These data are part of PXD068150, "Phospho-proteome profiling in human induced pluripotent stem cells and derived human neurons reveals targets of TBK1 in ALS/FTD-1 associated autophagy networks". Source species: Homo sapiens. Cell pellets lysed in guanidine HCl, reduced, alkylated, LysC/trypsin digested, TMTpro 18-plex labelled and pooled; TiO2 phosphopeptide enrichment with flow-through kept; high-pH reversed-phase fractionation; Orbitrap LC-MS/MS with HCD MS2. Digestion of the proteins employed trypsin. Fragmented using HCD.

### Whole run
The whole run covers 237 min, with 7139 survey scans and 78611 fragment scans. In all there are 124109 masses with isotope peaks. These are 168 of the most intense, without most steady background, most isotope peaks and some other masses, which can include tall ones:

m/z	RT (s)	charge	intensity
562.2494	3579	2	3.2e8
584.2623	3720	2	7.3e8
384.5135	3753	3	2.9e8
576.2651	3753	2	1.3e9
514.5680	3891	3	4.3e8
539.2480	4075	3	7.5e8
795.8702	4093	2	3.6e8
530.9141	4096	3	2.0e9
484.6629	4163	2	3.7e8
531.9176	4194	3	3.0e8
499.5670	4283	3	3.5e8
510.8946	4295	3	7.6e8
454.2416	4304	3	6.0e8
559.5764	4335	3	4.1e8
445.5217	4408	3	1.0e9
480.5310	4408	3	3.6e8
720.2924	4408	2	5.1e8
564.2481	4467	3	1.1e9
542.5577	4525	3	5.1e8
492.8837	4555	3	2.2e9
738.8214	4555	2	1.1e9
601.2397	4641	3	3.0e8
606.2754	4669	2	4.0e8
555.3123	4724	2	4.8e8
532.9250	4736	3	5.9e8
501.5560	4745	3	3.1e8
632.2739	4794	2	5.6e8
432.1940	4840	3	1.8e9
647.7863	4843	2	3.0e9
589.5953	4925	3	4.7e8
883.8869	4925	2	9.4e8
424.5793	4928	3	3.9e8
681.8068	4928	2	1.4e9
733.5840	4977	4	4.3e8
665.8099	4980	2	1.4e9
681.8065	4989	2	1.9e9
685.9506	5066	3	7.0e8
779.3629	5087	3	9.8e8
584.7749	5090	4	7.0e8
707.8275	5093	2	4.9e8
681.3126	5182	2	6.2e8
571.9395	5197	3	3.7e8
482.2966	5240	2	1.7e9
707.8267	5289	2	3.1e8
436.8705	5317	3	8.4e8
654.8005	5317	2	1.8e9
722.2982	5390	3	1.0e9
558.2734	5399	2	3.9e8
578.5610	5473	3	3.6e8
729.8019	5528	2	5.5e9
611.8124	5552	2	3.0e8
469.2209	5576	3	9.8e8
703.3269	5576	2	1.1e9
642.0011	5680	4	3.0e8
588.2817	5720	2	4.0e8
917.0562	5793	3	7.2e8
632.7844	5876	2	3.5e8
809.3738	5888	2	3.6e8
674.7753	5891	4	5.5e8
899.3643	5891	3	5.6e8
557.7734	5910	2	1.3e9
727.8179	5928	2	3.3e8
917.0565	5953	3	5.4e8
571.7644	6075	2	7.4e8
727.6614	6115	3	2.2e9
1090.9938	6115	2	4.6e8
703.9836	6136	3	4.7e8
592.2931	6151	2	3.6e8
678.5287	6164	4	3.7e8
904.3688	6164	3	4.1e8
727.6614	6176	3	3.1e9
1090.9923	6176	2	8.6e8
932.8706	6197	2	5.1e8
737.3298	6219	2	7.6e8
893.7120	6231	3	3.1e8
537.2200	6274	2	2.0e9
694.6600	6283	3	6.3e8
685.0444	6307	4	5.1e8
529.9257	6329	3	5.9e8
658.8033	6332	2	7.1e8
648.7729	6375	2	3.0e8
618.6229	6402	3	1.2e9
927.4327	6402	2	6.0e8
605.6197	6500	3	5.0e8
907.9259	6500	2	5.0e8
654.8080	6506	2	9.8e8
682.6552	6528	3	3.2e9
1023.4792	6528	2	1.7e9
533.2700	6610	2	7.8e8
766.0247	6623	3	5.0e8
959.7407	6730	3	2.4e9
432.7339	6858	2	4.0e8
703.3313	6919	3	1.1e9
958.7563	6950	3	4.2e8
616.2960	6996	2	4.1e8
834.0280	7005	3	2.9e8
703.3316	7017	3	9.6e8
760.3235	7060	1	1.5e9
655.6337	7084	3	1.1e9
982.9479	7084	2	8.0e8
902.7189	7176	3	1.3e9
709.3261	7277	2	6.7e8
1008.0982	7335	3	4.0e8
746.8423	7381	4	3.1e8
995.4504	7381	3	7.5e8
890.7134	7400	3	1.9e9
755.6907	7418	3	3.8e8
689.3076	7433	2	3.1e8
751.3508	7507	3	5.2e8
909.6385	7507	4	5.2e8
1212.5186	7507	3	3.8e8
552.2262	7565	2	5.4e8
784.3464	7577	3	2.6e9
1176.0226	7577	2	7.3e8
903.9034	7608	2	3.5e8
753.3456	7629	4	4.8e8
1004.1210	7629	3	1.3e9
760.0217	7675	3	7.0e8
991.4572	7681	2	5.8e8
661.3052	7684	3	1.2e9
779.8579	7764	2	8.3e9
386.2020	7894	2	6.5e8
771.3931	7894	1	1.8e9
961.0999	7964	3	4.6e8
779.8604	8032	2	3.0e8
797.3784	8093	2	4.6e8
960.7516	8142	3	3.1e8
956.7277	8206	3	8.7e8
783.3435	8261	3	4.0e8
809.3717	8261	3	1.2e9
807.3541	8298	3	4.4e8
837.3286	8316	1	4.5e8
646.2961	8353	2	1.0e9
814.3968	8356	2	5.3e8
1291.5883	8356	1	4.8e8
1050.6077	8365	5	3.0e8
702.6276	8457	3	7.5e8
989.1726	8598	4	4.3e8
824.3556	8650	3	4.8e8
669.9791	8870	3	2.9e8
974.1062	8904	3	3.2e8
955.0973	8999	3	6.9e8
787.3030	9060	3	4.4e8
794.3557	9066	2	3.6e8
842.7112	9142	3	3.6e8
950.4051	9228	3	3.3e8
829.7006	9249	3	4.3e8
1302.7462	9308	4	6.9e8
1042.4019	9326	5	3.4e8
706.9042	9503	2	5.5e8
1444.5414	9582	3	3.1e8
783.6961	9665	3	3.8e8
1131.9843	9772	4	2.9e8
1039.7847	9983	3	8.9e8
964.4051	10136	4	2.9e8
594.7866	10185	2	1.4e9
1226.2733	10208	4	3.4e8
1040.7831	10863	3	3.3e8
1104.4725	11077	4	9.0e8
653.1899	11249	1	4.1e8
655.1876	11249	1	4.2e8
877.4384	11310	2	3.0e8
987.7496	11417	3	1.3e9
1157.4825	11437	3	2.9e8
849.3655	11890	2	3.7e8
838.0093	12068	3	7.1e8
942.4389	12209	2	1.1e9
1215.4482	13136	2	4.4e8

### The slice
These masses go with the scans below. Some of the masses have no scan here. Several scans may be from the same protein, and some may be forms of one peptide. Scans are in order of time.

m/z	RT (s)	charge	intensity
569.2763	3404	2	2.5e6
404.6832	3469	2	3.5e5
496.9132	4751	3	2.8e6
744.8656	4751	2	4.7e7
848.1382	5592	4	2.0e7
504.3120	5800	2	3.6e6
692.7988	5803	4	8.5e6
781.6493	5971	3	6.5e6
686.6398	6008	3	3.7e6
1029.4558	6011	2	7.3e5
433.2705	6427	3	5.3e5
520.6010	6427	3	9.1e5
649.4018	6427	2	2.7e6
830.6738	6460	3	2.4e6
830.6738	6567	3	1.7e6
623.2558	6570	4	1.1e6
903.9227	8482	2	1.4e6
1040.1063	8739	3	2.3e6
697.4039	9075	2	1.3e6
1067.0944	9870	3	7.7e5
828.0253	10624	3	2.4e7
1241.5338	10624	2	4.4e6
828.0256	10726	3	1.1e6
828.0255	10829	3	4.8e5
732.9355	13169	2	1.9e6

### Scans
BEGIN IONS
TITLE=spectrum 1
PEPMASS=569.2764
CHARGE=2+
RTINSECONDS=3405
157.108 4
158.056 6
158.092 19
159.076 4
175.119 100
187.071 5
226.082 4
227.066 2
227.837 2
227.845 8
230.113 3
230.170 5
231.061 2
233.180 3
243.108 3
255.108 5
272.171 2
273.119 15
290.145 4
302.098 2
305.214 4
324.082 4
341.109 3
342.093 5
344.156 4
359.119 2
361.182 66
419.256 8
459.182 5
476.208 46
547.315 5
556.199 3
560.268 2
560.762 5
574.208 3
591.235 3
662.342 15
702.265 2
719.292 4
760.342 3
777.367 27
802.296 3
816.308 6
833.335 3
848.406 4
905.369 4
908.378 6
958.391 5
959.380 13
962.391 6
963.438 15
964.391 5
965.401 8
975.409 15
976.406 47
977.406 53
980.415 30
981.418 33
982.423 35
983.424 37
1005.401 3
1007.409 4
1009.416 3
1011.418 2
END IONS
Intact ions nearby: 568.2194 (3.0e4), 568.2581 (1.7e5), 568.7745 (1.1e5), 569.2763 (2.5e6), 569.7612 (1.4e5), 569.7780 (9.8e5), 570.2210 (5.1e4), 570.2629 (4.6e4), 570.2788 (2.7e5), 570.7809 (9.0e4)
Proposed sequence: [+304.2071]-NQDDADR [99%]
Annotation: 175.119 is y1, 361.182 is y3, 476.208 is y4, 777.367 is b4, 158.092 is y1-NH3, 273.119 is y2-NH3, 963.438 is b6, 662.342 is b3, 419.256 is b1, 547.315 is b2, 459.182 is y4-NH3, 560.762 is prec-NH3^2+, 187.071 is int. DA, 159.076 is int. DA-CO, 290.145 is y2, 848.406 is b5, 344.156 is y3-NH3, 305.214 is tag ion, 157.108 is y1-H2O, 719.292 is y6, 591.235 is y5, 760.342 is b4-NH3, 574.208 is y5-NH3, 702.265 is y6-NH3, 302.098 is int. DDA, 560.268 is prec-H2O^2+, 231.061 is int. DD, 359.119 is int. QDD

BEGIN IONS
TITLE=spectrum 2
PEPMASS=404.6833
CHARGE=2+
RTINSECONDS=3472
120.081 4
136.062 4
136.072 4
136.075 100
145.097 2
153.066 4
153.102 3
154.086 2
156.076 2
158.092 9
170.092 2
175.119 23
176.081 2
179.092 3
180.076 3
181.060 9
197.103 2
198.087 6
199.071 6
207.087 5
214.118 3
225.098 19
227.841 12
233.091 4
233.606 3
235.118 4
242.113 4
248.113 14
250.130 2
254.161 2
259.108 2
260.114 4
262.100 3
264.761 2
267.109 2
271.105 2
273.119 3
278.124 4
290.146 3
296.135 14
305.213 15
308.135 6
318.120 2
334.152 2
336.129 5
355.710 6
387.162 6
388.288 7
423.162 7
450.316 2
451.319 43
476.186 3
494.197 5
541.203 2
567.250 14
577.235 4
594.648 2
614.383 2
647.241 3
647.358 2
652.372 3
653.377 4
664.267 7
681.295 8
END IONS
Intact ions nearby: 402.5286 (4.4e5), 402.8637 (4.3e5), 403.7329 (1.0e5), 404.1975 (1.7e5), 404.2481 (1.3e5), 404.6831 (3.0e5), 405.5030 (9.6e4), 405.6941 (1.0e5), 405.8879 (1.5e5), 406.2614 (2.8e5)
Proposed sequence: unassigned

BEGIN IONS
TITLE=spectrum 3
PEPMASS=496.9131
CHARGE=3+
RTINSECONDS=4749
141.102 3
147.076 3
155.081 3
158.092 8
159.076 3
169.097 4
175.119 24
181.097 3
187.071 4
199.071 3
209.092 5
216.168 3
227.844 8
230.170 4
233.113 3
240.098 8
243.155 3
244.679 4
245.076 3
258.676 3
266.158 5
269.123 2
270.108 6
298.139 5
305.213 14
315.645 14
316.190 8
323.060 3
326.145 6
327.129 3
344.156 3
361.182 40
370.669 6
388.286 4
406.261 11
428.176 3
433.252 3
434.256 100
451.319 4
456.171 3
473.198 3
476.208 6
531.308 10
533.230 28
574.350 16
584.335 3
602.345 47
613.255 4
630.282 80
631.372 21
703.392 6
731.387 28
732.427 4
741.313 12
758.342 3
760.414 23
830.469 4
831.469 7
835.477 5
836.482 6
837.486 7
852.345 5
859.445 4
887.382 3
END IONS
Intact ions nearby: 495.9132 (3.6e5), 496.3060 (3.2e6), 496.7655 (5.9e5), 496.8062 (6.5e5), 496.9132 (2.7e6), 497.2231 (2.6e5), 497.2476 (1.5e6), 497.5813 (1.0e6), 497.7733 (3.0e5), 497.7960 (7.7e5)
Proposed sequence: [+304.2071]-EPAEQPGDGER [99%]
Annotation: 434.256 is b1, 630.282 is y6, 602.345 is b3, 361.182 is y3, 533.230 is y5, 731.387 is b4, 175.119 is y1, 574.350 is a3, 315.645 is y6^2+, 305.213 is tag ion, 741.313 is y7-NH3, 406.261 is a1, 531.308 is b2, 158.092 is y1-NH3, 703.392 is a4, 370.669 is y7-H2O^2+, 476.208 is y4, 270.108 is int. PGD, 298.139 is int. PAE, 169.097 is int. PA, 613.255 is y6-NH3, 859.445 is b5, 187.071 is int. GE, 456.171 is int. PGDGE, 887.382 is y8, 758.342 is y7, 344.156 is y3-NH3, 327.129 is int. PGDG, 155.081 is int. PG, 159.076 is int. GE-CO, 181.097 is y3^2+, 141.102 is int. PA-CO, 584.335 is b3-H2O

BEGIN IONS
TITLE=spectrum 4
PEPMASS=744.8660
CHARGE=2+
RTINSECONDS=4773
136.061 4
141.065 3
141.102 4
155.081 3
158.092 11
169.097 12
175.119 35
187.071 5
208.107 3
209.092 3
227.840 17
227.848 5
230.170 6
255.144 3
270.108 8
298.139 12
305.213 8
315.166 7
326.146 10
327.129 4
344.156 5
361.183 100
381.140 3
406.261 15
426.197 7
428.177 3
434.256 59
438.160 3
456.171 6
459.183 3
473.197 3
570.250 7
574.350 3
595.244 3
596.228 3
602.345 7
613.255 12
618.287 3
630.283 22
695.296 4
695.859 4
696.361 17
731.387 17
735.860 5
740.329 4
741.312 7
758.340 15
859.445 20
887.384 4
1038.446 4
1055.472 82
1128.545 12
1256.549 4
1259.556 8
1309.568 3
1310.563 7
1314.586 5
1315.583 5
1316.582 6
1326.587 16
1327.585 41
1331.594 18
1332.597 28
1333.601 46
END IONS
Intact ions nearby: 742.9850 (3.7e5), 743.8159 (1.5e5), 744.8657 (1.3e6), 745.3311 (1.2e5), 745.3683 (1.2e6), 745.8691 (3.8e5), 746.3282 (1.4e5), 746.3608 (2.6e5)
The same neutral mass as scan 3, in a different charge state and at about the same time. The peaks in common include scan 3's b3, b4, b5, y1, y3, y6, y7 and y8.
Proposed sequence: [+304.2071]-EPAEQPGDGER [99%]
Annotation: 361.183 is y3, 1055.472 is y10, 434.256 is b1, 175.119 is y1, 630.283 is y6, 859.445 is b5, 731.387 is b4, 406.261 is a1, 758.340 is y7, 1128.545 is b8, 169.097 is int. PA, 613.255 is y6-NH3, 298.139 is int. PAE, 158.092 is y1-NH3, 270.108 is int. PGD, 305.213 is tag ion, 741.312 is y7-NH3, 426.197 is int. PAEQ, 602.345 is b3, 456.171 is int. PGDGE, 344.156 is y3-NH3, 187.071 is int. GE, 735.860 is prec-H2O^2+, 740.329 is y7-H2O, 887.384 is y8, 1038.446 is y10-NH3, 141.102 is int. PA-CO, 327.129 is int. PGDG, 155.081 is int. PG, 459.183 is y4-NH3, 574.350 is a3

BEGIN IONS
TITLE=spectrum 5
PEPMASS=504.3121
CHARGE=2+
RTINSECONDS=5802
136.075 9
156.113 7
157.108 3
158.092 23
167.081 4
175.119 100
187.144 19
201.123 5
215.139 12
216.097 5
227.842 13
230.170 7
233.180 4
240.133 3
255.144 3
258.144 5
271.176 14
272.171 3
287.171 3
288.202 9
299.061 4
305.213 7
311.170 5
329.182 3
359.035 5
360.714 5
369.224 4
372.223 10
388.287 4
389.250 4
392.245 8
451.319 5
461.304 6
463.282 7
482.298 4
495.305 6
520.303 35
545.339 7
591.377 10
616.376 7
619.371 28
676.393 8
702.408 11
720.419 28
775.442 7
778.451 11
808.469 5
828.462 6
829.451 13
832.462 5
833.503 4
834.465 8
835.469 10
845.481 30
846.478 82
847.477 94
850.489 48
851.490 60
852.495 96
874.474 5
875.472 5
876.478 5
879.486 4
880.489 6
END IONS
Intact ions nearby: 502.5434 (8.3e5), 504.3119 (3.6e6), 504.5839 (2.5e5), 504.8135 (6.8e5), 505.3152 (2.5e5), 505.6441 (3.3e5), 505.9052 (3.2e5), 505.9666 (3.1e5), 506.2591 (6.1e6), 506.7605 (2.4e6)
Proposed sequence: [+304.2071]-SAGVTLR [99%]
Annotation: 175.119 is y1, 520.303 is b3, 619.371 is b4, 720.419 is b5, 158.092 is y1-NH3, 271.176 is y2-NH3, 702.408 is b5-H2O, 372.223 is y3-NH3, 591.377 is a4, 288.202 is y2, 392.245 is b1, 305.213 is tag ion, 616.376 is y6, 463.282 is b2, 545.339 is y5, 495.305 is prec-H2O^2+, 258.144 is int. GVT, 833.503 is b6, 389.250 is y3, 329.182 is int. AGVT, 240.133 is int. GVT-H2O, 157.108 is y1-H2O

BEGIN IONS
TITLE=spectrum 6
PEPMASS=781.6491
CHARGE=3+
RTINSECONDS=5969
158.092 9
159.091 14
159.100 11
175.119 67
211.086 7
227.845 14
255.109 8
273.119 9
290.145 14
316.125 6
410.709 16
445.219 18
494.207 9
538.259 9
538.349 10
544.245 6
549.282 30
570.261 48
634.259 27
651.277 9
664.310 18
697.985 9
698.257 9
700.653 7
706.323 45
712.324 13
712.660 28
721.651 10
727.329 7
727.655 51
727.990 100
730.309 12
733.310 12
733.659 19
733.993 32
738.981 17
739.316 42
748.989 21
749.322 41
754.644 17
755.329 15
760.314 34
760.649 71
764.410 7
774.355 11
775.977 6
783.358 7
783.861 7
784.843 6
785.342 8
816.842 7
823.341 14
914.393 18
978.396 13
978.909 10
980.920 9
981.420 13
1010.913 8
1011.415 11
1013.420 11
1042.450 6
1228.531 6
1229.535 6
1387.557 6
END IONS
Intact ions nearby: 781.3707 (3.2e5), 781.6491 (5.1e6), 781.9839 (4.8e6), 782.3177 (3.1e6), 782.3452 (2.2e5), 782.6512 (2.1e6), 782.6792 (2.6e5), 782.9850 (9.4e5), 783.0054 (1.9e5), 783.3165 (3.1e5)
Proposed sequence: [+304.2071]-EDDRS[+79.9663]WQGTADGGM[+15.9949]M[+15.9949]DR [99%]
Annotation: 760.649 is prec-CH4SO^3+ isotope, 175.119 is y1, 749.322 is prec-H3PO4^3+ isotope, 760.314 is prec-CH4SO^3+, 549.282 is b2, 634.259 is y6-CH4SO, 748.989 is prec-H3PO4^3+, 445.219 is b5-H3PO4^2+, 664.310 is b3, 410.709 is b4^2+, 159.091 is imm. W, 823.341 is b11^2+, 290.145 is y2, 978.396 is y10-CH4SO, 730.309 is b9^2+, 774.355 is b11-H3PO4^2+, 698.257 is y6, 158.092 is y1-NH3, 494.207 is b5^2+, 538.259 is b6-H3PO4^2+, 651.277 is b7^2+, 273.119 is y2-NH3, 775.977 is prec-NH3^3+

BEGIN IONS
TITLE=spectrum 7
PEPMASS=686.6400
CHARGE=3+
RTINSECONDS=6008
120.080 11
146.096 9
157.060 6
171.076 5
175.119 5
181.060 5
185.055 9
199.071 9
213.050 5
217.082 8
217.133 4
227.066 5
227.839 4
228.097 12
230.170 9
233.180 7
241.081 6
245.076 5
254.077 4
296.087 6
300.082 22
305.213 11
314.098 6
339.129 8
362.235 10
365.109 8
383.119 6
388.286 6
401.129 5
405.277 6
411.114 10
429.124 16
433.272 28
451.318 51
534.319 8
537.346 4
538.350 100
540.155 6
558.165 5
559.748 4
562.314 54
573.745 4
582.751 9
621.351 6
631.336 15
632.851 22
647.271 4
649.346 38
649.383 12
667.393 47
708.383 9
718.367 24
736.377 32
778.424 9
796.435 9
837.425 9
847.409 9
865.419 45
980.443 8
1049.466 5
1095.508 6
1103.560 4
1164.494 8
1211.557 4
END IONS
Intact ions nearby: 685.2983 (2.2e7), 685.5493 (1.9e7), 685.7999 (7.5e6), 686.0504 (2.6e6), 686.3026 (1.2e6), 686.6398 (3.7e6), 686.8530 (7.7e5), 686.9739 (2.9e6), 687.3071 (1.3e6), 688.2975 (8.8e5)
Proposed sequence: [+304.2071]-GAESSEDS[+79.9663]DEESK[+304.2071] [99%]
Annotation: 538.350 is y2, 562.314 is b3, 451.318 is y1, 667.393 is y3, 865.419 is b6, 649.346 is b4, 736.377 is b5, 433.272 is b2, 718.367 is b5-H2O, 631.336 is b4-H2O, 649.383 is y3-H2O, 305.213 is tag ion, 362.235 is b1, 847.409 is b6-H2O, 837.425 is a6, 708.383 is a5, 796.435 is y4, 778.424 is y4-H2O, 199.071 is int. ES-H2O, 980.443 is b7, 1164.494 is b9-H3PO4, 534.319 is a3, 217.082 is int. ES, 621.351 is a4, 405.277 is a2, 1095.508 is y7-H3PO4, 245.076 is int. ED, 1049.466 is b8-H3PO4, 227.066 is int. ED-H2O

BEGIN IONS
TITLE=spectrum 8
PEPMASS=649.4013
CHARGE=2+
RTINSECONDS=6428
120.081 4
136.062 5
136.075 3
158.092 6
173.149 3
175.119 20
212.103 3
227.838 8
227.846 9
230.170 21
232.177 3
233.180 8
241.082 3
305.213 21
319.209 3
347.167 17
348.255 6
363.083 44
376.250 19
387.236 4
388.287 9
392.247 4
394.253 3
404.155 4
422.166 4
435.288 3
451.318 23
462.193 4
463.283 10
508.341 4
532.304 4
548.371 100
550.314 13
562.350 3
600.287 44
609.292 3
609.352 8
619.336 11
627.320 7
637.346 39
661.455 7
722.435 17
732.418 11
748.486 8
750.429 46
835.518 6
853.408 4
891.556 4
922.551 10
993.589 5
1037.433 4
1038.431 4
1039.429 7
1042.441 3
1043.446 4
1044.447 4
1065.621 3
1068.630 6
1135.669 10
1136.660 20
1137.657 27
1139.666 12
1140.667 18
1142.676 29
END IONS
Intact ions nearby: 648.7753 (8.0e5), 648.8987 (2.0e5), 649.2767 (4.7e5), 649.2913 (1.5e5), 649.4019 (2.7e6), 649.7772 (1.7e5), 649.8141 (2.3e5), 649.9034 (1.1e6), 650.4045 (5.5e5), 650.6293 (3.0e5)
Proposed sequence: [+304.2071]-ASSSLPK[+304.2071] [99%]
Annotation: 548.371 is y2, 750.429 is b5, 637.346 is b4, 451.318 is y1, 305.213 is tag ion, 376.250 is b1, 722.435 is a5, 550.314 is b3, 619.336 is b4-H2O, 732.418 is b5-H2O, 922.551 is y6, 463.283 is b2, 609.352 is a4, 748.486 is y4, 661.455 is y3, 348.255 is a1, 835.518 is y5, 532.304 is b3-H2O, 435.288 is a2

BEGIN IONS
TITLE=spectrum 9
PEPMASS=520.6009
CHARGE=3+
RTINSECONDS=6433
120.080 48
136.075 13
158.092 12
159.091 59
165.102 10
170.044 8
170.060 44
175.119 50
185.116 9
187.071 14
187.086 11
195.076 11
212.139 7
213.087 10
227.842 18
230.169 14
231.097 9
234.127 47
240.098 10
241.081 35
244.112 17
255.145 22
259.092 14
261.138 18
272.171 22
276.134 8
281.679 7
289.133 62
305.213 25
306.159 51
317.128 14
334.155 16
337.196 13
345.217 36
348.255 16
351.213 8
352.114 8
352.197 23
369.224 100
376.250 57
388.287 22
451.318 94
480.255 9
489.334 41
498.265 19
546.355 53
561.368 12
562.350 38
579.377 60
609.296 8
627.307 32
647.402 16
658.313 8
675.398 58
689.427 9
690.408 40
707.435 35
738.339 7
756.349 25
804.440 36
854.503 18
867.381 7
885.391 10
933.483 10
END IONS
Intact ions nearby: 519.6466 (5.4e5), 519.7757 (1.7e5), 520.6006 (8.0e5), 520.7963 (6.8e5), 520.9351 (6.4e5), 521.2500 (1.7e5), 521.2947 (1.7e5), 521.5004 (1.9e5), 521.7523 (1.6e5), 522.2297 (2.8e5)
Proposed sequence: [+304.2071]-ALGEEEEEPPR [99%]
Annotation: 369.224 is y3, 675.398 is b4, 376.250 is b1, 546.355 is b3, 175.119 is y1, 489.334 is b2, 804.440 is b5, 627.307 is y5, 756.349 is y6, 305.213 is tag ion, 352.197 is y3-NH3, 272.171 is y2, 255.145 is y2-NH3, 498.265 is y4, 647.402 is a4, 348.255 is a1, 158.092 is y1-NH3, 933.483 is b6, 885.391 is y7, 185.116 is y3^2+, 480.255 is y4-H2O, 609.296 is y5-H2O, 351.213 is y3-H2O, 867.381 is y7-H2O, 738.339 is y6-H2O

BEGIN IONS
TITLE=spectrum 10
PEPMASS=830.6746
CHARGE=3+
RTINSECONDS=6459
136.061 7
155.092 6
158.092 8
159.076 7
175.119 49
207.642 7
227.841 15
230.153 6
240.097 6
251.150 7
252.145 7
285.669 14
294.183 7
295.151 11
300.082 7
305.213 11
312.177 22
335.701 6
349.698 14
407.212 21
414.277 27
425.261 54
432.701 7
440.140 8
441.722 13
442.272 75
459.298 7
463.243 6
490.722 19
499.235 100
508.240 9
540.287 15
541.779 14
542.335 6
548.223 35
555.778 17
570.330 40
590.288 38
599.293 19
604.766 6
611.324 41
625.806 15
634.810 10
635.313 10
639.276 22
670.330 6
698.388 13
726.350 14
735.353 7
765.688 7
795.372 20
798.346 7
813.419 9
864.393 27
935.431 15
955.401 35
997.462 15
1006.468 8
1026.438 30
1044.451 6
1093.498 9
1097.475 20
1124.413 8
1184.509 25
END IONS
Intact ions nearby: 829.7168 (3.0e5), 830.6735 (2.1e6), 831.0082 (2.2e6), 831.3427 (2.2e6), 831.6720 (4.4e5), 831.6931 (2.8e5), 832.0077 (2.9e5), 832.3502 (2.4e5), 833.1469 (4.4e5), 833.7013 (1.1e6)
Proposed sequence: [+304.2071]-HQQDS[+79.9663]DLSAAC[+57.0215]S[+79.9663]DADLHR [99%]
Annotation: 499.235 is b6-H3PO4^2+, 442.272 is b1, 425.261 is y3, 175.119 is y1, 611.324 is y5, 570.330 is b2, 548.223 is b6^2+, 955.401 is y8-H3PO4, 1026.438 is y9-H3PO4, 414.277 is a1, 1184.509 is y11-H3PO4, 312.177 is y2, 639.276 is b8-H2O^2+, 407.212 is b4^2+, 1097.475 is y10-H3PO4, 795.372 is y7-H3PO4, 599.293 is b8-H3PO4^2+, 555.778 is b7-H3PO4^2+, 997.462 is b6-H3PO4, 540.287 is y4, 726.350 is y6, 285.669 is b2^2+, 349.698 is b3^2+, 441.722 is b5-H3PO4^2+, 698.388 is b3, 295.151 is y2-NH3, 305.213 is tag ion, 635.313 is b9-H3PO4^2+ isotope, 634.810 is b9-H3PO4^2+, 813.419 is b4, 1124.413 is y9, 158.092 is y1-NH3, 251.150 is int. LH, 159.076 is int. SA, 542.335 is a2, 670.330 is b10-H3PO4^2+, 604.766 is b7^2+

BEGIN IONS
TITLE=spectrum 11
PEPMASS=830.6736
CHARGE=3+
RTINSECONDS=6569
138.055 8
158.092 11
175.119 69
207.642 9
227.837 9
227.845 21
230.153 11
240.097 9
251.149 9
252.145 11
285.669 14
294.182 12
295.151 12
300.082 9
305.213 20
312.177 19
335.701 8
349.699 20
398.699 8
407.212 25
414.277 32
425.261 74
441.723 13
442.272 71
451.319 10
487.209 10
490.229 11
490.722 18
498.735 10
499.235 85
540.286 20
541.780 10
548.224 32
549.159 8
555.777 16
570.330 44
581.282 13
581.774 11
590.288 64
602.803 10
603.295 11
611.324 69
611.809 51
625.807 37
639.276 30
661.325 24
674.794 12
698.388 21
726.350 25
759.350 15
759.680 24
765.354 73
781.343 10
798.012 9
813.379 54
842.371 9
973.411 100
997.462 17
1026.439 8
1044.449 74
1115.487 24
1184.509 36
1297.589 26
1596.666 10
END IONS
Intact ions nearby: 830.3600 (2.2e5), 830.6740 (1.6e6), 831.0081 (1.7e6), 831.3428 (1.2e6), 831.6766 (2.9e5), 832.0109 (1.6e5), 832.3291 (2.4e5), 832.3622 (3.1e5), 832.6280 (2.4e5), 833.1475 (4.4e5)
Same precursor as scan 10, but 2 min later. A modification may sit on another residue here, which would move the fragments between the two sites. The peaks in common include scan 10's b4^2+, b6^2+, y1, y2, y3, y4, y5 and y6.
Proposed sequence: [+304.2071]-HQQDS[+79.9663]DLS[+79.9663]AAC[+57.0215]SDADLHR [99%]
Annotation: 973.411 is y8, 499.235 is b6-H3PO4^2+, 425.261 is y3, 1044.449 is y9, 442.272 is b1, 175.119 is y1, 611.324 is y5, 813.379 is y7, 570.330 is b2, 1184.509 is y11-H3PO4, 414.277 is a1, 548.224 is b6^2+, 639.276 is b8-H3PO4^2+, 1297.589 is y12-H3PO4, 407.212 is b4^2+, 726.350 is y6, 1115.487 is y10, 698.388 is b3, 349.699 is b3^2+, 540.286 is y4, 305.213 is tag ion, 312.177 is y2, 997.462 is b6-H3PO4, 555.777 is b7-H3PO4^2+, 285.669 is b2^2+, 441.723 is b5-H3PO4^2+, 295.151 is y2-NH3, 674.794 is b9-H3PO4^2+, 158.092 is y1-NH3, 487.209 is y8^2+, 798.012 is prec-H3PO4^3+, 251.149 is int. LH, 398.699 is b4-NH3^2+, 1026.439 is y9-H2O

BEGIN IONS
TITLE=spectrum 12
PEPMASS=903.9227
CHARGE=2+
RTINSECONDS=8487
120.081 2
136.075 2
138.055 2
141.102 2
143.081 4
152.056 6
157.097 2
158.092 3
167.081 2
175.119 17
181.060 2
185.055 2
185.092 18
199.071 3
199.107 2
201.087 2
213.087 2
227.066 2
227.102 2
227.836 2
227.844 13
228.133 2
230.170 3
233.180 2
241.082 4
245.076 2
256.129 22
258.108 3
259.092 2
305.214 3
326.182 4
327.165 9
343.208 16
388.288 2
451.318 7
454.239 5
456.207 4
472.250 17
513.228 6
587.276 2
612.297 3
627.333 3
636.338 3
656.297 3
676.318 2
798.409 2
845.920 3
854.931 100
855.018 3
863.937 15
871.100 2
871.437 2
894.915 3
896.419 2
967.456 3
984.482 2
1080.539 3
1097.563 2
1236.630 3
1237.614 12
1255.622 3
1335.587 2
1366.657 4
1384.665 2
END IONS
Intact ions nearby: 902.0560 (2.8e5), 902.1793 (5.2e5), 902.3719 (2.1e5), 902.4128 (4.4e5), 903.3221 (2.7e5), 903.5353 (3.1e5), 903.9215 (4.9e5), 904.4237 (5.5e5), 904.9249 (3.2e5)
Proposed sequence: [+42.0106]-AAAAEGVLATRS[+79.9663]DEPAR [80%]; else [+42.0106]-AAAAEGVLAT[+79.9663]RSDEPAR [15%]
Annotation (top candidate): 854.931 is prec-H3PO4^2+, 256.129 is b3, 185.092 is b2, 175.119 is y1, 472.250 is y4, 343.208 is y3, 1237.614 is b13-H3PO4, 327.165 is b4, 513.228 is b6, 454.239 is y4-H2O, 456.207 is b5, 1366.657 is b14-H3PO4, 143.081 is int. AA, 326.182 is y3-NH3, 894.915 is prec-H2O^2+, 158.092 is y1-NH3, 627.333 is y12-H3PO4^2+, 258.108 is int. AEG, 656.297 is y6-H3PO4, 612.297 is b7, 228.133 is a3, 798.409 is y16-H3PO4^2+, 676.318 is y12^2+, 1335.587 is b13, 1097.563 is y10-H3PO4, 167.081 is b2-H2O, 201.087 is int. AE, 984.482 is y9-H3PO4, 587.276 is y5, 199.107 is int. EP-CO, 157.097 is a2, 227.102 is int. EP, 227.066 is int. DE-H2O, 245.076 is int. DE

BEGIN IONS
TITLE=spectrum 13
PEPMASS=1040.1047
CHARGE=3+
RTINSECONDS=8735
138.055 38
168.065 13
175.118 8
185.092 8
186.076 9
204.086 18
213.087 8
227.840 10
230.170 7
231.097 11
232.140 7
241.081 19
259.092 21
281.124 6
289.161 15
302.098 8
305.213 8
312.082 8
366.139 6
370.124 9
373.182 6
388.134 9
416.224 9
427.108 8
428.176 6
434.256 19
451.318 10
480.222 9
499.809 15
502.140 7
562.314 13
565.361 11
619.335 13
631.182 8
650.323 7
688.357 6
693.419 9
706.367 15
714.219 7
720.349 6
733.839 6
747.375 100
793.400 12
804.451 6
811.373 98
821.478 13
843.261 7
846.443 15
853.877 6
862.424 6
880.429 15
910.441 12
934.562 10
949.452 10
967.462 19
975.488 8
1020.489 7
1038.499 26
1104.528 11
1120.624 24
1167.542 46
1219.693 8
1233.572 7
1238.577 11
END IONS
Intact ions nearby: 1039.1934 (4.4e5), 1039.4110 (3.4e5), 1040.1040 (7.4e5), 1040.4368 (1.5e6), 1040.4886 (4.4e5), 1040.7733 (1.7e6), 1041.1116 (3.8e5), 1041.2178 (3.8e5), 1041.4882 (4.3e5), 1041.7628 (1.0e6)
Proposed sequence: [+304.2071]-EQGSSSSAEAS[+79.9663]GTEEEEEVPSFTM[+15.9949]GR [50%]; else [+304.2071]-EQGSSSSAEASGT[+79.9663]EEEEEVPSFTM[+15.9949]GR [50%]
Annotation (top candidate): 747.375 is y7-CH4SO, 811.373 is y7, 1167.542 is b9, 1038.499 is b8, 967.462 is b7, 434.256 is b1, 880.429 is b6, 846.443 is y8-CH4SO, 706.367 is b4, 562.314 is b2, 619.335 is b3, 793.400 is b5, 910.441 is y8, 1238.577 is b10, 1104.528 is y10-CH4SO, 949.452 is b7-H2O, 370.124 is int. EEE-H2O, 416.224 is y4-CH4SO, 480.222 is y4, 388.134 is int. EEE, 975.488 is y9-CH4SO, 305.213 is tag ion, 175.118 is y1, 232.140 is y2, 1020.489 is b8-H2O, 1233.572 is y11-CH4SO, 650.323 is y6-CH4SO, 862.424 is b6-H2O, 688.357 is b4-H2O

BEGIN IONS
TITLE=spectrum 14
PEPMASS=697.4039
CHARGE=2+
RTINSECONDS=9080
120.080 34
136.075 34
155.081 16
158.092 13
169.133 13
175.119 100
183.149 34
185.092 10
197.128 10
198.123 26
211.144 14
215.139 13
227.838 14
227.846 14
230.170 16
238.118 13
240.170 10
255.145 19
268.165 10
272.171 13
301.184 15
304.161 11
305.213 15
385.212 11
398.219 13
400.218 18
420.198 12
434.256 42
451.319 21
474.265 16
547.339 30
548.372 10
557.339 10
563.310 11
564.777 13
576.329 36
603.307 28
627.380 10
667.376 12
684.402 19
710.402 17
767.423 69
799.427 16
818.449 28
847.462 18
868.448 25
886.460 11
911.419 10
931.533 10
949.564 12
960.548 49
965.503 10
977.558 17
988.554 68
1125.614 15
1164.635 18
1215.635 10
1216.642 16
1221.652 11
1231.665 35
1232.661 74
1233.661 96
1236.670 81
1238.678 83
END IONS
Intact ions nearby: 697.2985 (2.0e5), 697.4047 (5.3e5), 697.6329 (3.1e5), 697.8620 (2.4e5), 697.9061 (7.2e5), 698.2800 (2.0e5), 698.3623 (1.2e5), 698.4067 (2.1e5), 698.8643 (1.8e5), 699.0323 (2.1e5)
Proposed sequence: [+304.2071]-EIYGPILER [99%]
Annotation: 175.119 is y1, 767.423 is b4, 960.548 is y8, 434.256 is b1, 136.075 is imm. Y, 547.339 is b2, 684.402 is y6, 400.218 is y3-NH3, 847.462 is y7, 710.402 is b3, 977.558 is b6, 305.213 is tag ion, 158.092 is y1-NH3, 667.376 is y6-NH3, 949.564 is a6, 304.161 is y2, 627.380 is y5, 268.165 is int. GPI

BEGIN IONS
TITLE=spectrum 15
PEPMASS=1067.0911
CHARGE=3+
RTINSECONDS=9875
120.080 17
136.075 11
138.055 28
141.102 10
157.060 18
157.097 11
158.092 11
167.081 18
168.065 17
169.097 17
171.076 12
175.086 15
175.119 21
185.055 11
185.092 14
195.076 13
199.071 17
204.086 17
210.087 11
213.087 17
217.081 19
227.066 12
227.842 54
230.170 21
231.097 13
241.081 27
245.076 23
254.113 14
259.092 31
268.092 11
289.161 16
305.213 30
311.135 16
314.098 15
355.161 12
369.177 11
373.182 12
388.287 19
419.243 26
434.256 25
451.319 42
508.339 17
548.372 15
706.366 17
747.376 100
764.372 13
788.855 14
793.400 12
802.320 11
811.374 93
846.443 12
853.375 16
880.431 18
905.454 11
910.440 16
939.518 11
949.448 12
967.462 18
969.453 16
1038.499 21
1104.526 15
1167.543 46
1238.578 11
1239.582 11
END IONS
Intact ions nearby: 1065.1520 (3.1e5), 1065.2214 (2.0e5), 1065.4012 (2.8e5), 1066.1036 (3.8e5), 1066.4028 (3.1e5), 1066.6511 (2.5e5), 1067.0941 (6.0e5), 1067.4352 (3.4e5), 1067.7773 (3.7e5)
Proposed sequence: [+304.2071]-EQGSSSSAEAS[+79.9663]GT[+79.9663]EEEEEVPSFTM[+15.9949]GR at M+1 [90%]
Annotation: 747.376 is y7-CH4SO, 811.374 is y7, 1167.543 is b9, 305.213 is tag ion, 434.256 is b1, 175.119 is y1, 1038.499 is b8, 967.462 is b7, 880.431 is b6, 120.080 is imm. F, 706.366 is b4, 910.440 is y8, 1104.526 is y10-CH4SO, 846.443 is y8-CH4SO, 793.400 is b5, 949.448 is b7-H2O, 158.092 is y1-NH3, 1239.582 is b10 isotope, 1238.578 is b10

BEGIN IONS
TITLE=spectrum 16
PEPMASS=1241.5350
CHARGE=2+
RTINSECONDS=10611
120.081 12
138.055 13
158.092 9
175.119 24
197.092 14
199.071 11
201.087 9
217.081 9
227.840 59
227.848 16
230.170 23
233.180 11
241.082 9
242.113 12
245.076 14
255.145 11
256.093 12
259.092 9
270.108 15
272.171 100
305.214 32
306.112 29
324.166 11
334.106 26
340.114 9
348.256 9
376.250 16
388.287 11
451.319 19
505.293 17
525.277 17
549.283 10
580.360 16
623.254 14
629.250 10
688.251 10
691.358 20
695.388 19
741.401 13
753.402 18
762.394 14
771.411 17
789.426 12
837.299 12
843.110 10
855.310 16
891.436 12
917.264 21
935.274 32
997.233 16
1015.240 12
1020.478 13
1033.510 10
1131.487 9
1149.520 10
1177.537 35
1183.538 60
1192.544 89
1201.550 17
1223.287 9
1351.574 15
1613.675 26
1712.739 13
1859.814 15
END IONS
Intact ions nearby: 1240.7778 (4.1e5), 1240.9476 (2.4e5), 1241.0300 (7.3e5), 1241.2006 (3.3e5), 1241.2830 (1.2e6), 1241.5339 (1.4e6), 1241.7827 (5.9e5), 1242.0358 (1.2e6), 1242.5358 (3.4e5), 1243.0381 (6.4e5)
Proposed sequence: [+304.2071]-AEGEAEEESDFDVFPSS[+79.9663]PR [95%]
Annotation: 272.171 is y2, 1192.544 is prec-H3PO4^2+, 305.214 is tag ion, 1613.675 is b12, 175.119 is y1, 691.358 is b4, 771.411 is y7-H3PO4, 525.277 is y5-H3PO4, 505.293 is b2, 376.250 is b1, 1859.814 is b14, 1351.574 is b10, 762.394 is b5, 623.254 is y5, 1712.739 is b13, 1020.478 is b7, 120.081 is imm. F, 891.436 is b6, 199.071 is int. ES-H2O, 255.145 is y2-NH3, 1149.520 is b8, 1033.510 is y9-H3PO4, 158.092 is y1-NH3, 1131.487 is y9, 241.082 is int. EE-H2O, 217.081 is int. ES, 259.092 is int. EE, 348.256 is a1, 201.087 is int. EA

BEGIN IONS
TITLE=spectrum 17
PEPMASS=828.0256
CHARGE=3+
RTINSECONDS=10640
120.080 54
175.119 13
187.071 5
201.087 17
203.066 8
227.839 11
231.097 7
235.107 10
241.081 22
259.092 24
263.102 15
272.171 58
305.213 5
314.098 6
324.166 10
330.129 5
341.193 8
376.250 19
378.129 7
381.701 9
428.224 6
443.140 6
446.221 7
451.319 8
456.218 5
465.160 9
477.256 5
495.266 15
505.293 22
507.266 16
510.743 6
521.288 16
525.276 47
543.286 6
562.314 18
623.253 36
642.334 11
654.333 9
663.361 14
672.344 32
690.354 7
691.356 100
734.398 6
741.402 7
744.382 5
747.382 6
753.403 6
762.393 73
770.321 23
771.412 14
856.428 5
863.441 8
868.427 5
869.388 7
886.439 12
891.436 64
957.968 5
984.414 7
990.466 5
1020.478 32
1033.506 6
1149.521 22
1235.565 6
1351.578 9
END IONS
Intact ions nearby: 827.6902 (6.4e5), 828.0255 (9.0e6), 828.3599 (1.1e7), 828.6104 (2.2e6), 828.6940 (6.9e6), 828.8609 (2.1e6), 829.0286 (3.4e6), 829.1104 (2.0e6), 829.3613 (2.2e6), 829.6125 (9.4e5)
The same neutral mass as scan 16, at another charge and at about the same time. Recurring here: scan 16's b5, b6, b7, b8, b10, y1, y2 and y5.
Proposed sequence: [+304.2071]-AEGEAEEESDFDVFPSS[+79.9663]PR [98%]
Annotation: 691.356 is b4, 762.393 is b5, 891.436 is b6, 272.171 is y2, 120.080 is imm. F, 525.276 is y5-H3PO4, 623.253 is y5, 672.344 is y6-H3PO4, 1020.478 is b7, 259.092 is int. EE, 770.321 is y6, 1149.521 is b8, 241.081 is int. EE-H2O, 505.293 is b2, 376.250 is b1, 562.314 is b3, 201.087 is int. EA, 263.102 is int. DF, 663.361 is a4, 771.412 is y7-H3PO4, 175.119 is y1, 886.439 is y8-H3PO4, 235.107 is int. DF-CO, 1351.578 is b10, 465.160 is int. SDFD, 341.193 is y3-H3PO4, 203.066 is int. SD, 863.441 is a6, 378.129 is int. DFD, 231.097 is int. EE-CO, 984.414 is y8, 869.388 is y7, 734.398 is a5, 1033.506 is y9-H3PO4, 1235.565 is y11-H3PO4, 428.224 is y4-H3PO4, 305.213 is tag ion, 744.382 is b5-H2O, 330.129 is int. EAE, 187.071 is int. EG

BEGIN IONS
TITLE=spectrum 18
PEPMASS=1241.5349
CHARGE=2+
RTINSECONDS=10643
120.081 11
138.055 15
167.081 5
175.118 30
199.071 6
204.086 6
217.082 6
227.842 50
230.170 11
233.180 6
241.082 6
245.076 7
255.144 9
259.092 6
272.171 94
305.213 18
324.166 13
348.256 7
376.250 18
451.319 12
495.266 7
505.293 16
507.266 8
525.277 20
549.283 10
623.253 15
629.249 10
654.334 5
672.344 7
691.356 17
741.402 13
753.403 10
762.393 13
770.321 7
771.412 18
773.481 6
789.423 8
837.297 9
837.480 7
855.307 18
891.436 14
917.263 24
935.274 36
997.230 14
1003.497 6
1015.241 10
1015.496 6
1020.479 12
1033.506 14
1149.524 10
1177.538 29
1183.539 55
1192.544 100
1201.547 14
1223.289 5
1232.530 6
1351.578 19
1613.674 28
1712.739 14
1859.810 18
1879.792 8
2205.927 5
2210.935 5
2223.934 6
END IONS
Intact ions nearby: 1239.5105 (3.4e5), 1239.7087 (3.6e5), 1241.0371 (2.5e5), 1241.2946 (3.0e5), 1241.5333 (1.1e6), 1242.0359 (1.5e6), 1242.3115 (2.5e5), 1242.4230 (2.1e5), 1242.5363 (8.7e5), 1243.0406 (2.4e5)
The same precursor as scan 16. Recurring here: scan 16's b8, b10, b12, b13, b14, y1, y2 and y5.
Proposed sequence: [+304.2071]-AEGEAEEESDFDVFPSS[+79.9663]PR [95%]
Annotation: 1192.544 is prec-H3PO4^2+, 272.171 is y2, 175.118 is y1, 1613.674 is b12, 525.277 is y5-H3PO4, 1351.578 is b10, 305.213 is tag ion, 376.250 is b1, 1859.810 is b14, 771.412 is y7-H3PO4, 691.356 is b4, 505.293 is b2, 623.253 is y5, 1712.739 is b13, 1033.506 is y9-H3PO4, 891.436 is b6, 762.393 is b5, 1020.479 is b7, 120.081 is imm. F, 1149.524 is b8, 255.144 is y2-NH3, 1879.792 is y17-H3PO4, 672.344 is y6-H3PO4, 348.256 is a1, 770.321 is y6, 199.071 is int. ES-H2O, 241.082 is int. EE-H2O, 217.082 is int. ES, 1232.530 is prec-H2O^2+, 259.092 is int. EE

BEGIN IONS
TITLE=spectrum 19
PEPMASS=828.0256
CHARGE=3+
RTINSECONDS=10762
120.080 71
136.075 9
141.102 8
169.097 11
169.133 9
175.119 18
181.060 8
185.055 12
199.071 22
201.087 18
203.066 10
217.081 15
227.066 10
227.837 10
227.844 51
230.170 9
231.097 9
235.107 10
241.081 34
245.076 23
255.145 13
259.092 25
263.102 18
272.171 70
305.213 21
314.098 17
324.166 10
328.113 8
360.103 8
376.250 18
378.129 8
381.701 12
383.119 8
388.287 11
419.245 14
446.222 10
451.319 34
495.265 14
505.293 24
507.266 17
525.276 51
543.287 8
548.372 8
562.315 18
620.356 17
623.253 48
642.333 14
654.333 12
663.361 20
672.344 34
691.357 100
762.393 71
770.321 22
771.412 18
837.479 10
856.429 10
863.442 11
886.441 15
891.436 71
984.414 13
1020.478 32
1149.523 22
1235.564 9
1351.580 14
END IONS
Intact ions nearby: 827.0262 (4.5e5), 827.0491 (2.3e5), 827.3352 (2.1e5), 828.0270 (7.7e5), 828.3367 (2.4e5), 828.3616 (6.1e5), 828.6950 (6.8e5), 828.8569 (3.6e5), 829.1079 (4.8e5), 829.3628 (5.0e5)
The same precursor as scan 17, but 2 min later. The peaks in common include that scan's b7, b8, b10, y1, y2, y5, y6 and y8.
Proposed sequence: [+304.2071]-AEGEAEEESDFDVFPSS[+79.9663]PR [95%]
Annotation: 691.357 is b4, 891.436 is b6, 762.393 is b5, 120.080 is imm. F, 272.171 is y2, 525.276 is y5-H3PO4, 623.253 is y5, 241.081 is int. EE-H2O, 672.344 is y6-H3PO4, 1020.478 is b7, 259.092 is int. EE, 505.293 is b2, 1149.523 is b8, 770.321 is y6, 199.071 is int. ES-H2O, 305.213 is tag ion, 663.361 is a4, 263.102 is int. DF, 562.315 is b3, 175.119 is y1, 376.250 is b1, 201.087 is int. EA, 771.412 is y7-H3PO4, 886.441 is y8-H3PO4, 217.081 is int. ES, 1351.580 is b10, 255.145 is y2-NH3, 984.414 is y8, 185.055 is int. SD-H2O, 863.442 is a6, 203.066 is int. SD, 235.107 is int. DF-CO, 1235.564 is y11-H3PO4, 231.097 is int. EE-CO, 378.129 is int. DFD

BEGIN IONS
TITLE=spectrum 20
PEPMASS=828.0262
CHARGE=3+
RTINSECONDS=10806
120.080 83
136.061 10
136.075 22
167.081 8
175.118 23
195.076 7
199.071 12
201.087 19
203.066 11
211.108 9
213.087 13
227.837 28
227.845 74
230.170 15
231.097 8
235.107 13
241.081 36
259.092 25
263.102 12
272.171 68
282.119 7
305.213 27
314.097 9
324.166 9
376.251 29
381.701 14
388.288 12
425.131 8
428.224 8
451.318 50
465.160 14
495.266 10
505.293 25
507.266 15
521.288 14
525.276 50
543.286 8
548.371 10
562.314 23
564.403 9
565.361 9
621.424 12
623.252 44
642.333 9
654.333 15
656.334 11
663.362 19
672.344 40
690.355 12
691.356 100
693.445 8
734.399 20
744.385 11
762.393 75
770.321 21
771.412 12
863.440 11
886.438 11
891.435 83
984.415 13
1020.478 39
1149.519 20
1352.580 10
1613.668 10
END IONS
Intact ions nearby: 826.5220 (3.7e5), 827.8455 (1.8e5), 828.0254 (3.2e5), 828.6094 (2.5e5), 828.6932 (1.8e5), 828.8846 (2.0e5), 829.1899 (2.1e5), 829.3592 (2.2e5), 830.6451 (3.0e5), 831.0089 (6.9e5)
Same neutral mass as scan 16, in a different charge state, but 3 min later. Recurring here: that scan's b5, b6, b7, b8, b12, y1, y2 and y5.
Proposed sequence: [+304.2071]-AEGEAEEESDFDVFPSS[+79.9663]PR [90%]; else [+304.2071]-AEGEAEEESDFDVFPS[+79.9663]SPR [5%]
Annotation (top candidate): 691.356 is b4, 891.435 is b6, 120.080 is imm. F, 762.393 is b5, 272.171 is y2, 525.276 is y5-H3PO4, 623.252 is y5, 672.344 is y6-H3PO4, 1020.478 is b7, 241.081 is int. EE-H2O, 376.251 is b1, 305.213 is tag ion, 259.092 is int. EE, 505.293 is b2, 562.314 is b3, 175.118 is y1, 770.321 is y6, 734.399 is a5, 1149.519 is b8, 201.087 is int. EA, 663.362 is a4, 465.160 is int. SDFD, 984.415 is y8, 235.107 is int. DF-CO, 263.102 is int. DF, 771.412 is y7-H3PO4, 203.066 is int. SD, 863.440 is a6, 744.385 is b5-H2O, 886.438 is y8-H3PO4, 1613.668 is b12, 231.097 is int. EE-CO, 428.224 is y4-H3PO4

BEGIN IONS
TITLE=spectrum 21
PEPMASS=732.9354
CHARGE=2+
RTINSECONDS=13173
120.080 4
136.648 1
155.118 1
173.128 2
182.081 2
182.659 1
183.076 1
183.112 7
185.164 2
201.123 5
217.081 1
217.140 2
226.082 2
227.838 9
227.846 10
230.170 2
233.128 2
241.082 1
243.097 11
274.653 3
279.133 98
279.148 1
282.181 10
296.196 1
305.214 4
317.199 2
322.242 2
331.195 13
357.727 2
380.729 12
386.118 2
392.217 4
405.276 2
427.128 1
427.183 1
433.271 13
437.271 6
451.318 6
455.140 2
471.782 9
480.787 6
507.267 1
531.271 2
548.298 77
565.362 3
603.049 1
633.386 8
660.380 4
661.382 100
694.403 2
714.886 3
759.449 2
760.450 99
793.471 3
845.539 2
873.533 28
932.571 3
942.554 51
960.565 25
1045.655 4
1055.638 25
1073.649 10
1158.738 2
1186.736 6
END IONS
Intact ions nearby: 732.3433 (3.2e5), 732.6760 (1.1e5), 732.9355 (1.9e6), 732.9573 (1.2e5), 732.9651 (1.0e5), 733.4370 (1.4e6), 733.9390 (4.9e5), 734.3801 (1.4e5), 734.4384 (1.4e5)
Proposed sequence: [+304.2071]-QDLVISLLPY [99%]
Annotation: 661.382 is b3, 760.450 is b4, 279.133 is y2, 548.298 is b2, 942.554 is b6-H2O, 873.533 is b5, 1055.638 is b7-H2O, 960.565 is b6, 433.271 is b1, 1073.649 is b7, 633.386 is a3, 183.112 is int. IS-H2O, 1186.736 is b8, 201.123 is int. IS, 305.214 is tag ion, 392.217 is y3, 1045.655 is a7, 932.571 is a6, 1158.738 is a8, 173.128 is int. IS-CO, 182.081 is y1, 531.271 is b2-NH3, 405.276 is a1, 845.539 is a5

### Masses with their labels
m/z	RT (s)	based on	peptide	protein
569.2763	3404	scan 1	[+304.2071]-NQDDADR	DNAJC8
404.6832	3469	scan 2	no label	-
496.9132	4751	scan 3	[+304.2071]-EPAEQPGDGER	SAFB (or a close relative)
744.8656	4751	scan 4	[+304.2071]-EPAEQPGDGER	SAFB (or a close relative)
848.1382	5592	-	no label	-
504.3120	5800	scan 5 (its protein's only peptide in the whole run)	[+304.2071]-SAGVTLR	DMAP1 (rests on one peptide)
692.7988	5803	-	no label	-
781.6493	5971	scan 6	[+304.2071]-EDDRS[+79.9663]WQGTADGGM[+15.9949]M[+15.9949]DR	SAFB
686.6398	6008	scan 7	[+304.2071]-GAESSEDS[+79.9663]DEESK[+304.2071]	USP42
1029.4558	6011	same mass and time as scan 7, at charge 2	[+304.2071]-GAESSEDS[+79.9663]DEESK[+304.2071]	USP42
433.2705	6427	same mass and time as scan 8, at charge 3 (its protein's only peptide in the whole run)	[+304.2071]-ASSSLPK[+304.2071]	TATDN2 (or a close relative) (rests on one peptide)
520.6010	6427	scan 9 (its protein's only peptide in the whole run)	[+304.2071]-ALGEEEEEPPR	ZNF428 (rests on one peptide)
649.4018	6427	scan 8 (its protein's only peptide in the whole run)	[+304.2071]-ASSSLPK[+304.2071]	TATDN2 (or a close relative) (rests on one peptide)
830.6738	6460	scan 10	[+304.2071]-HQQDS[+79.9663]DLSAAC[+57.0215]S[+79.9663]DADLHR	USP42
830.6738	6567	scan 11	[+304.2071]-HQQDS[+79.9663]DLS[+79.9663]AAC[+57.0215]SDADLHR	USP42
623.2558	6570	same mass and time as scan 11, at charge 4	[+304.2071]-HQQDS[+79.9663]DLS[+79.9663]AAC[+57.0215]SDADLHR	USP42
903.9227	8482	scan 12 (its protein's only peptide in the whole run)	[+42.0106]-AAAAEGVLATRS[+79.9663]DEPAR (site uncertain)	BLOC1S2 (rests on one peptide)
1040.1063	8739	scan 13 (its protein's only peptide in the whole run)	[+304.2071]-EQGSSSSAEAS[+79.9663]GTEEEEEVPSFTM[+15.9949]GR (site uncertain)	PRKRIP1 (rests on one peptide)
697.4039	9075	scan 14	[+304.2071]-EIYGPILER	AASS
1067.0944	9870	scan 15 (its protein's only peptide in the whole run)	[+304.2071]-EQGSSSSAEAS[+79.9663]GT[+79.9663]EEEEEVPSFTM[+15.9949]GR at M+1	PRKRIP1 (rests on one peptide)
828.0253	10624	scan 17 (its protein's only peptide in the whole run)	[+304.2071]-AEGEAEEESDFDVFPSS[+79.9663]PR	CDC37L1 (rests on one peptide)
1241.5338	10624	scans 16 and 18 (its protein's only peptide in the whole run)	[+304.2071]-AEGEAEEESDFDVFPSS[+79.9663]PR	CDC37L1 (rests on one peptide)
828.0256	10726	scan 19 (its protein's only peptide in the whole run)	[+304.2071]-AEGEAEEESDFDVFPSS[+79.9663]PR	CDC37L1 (rests on one peptide)
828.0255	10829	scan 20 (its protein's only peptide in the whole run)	[+304.2071]-AEGEAEEESDFDVFPSS[+79.9663]PR (site uncertain)	CDC37L1 (rests on one peptide)
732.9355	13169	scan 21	[+304.2071]-QDLVISLLPY	AASS

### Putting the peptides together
- Scans 3, 4 and 6: 2 peptides of Scaffold attachment factor B1 (SAFB, Q15424). These scans cover residues 296-306 and 828-844 of its 915 residues. 1 of the peptides could also come from a close relative.
- Scans 7, 10 and 11: 2 peptides of Ubiquitin carboxyl-terminal hydrolase 42 (USP42, Q9H9J4). These scans cover residues 608-620 and 1215-1232 of its 1324 residues.
- Scans 14 and 21: 2 peptides of Alpha-aminoadipic semialdehyde synthase, mitochondrial (AASS, Q9UDR5). These scans cover residues 547-556 and 902-910 of its 926 residues.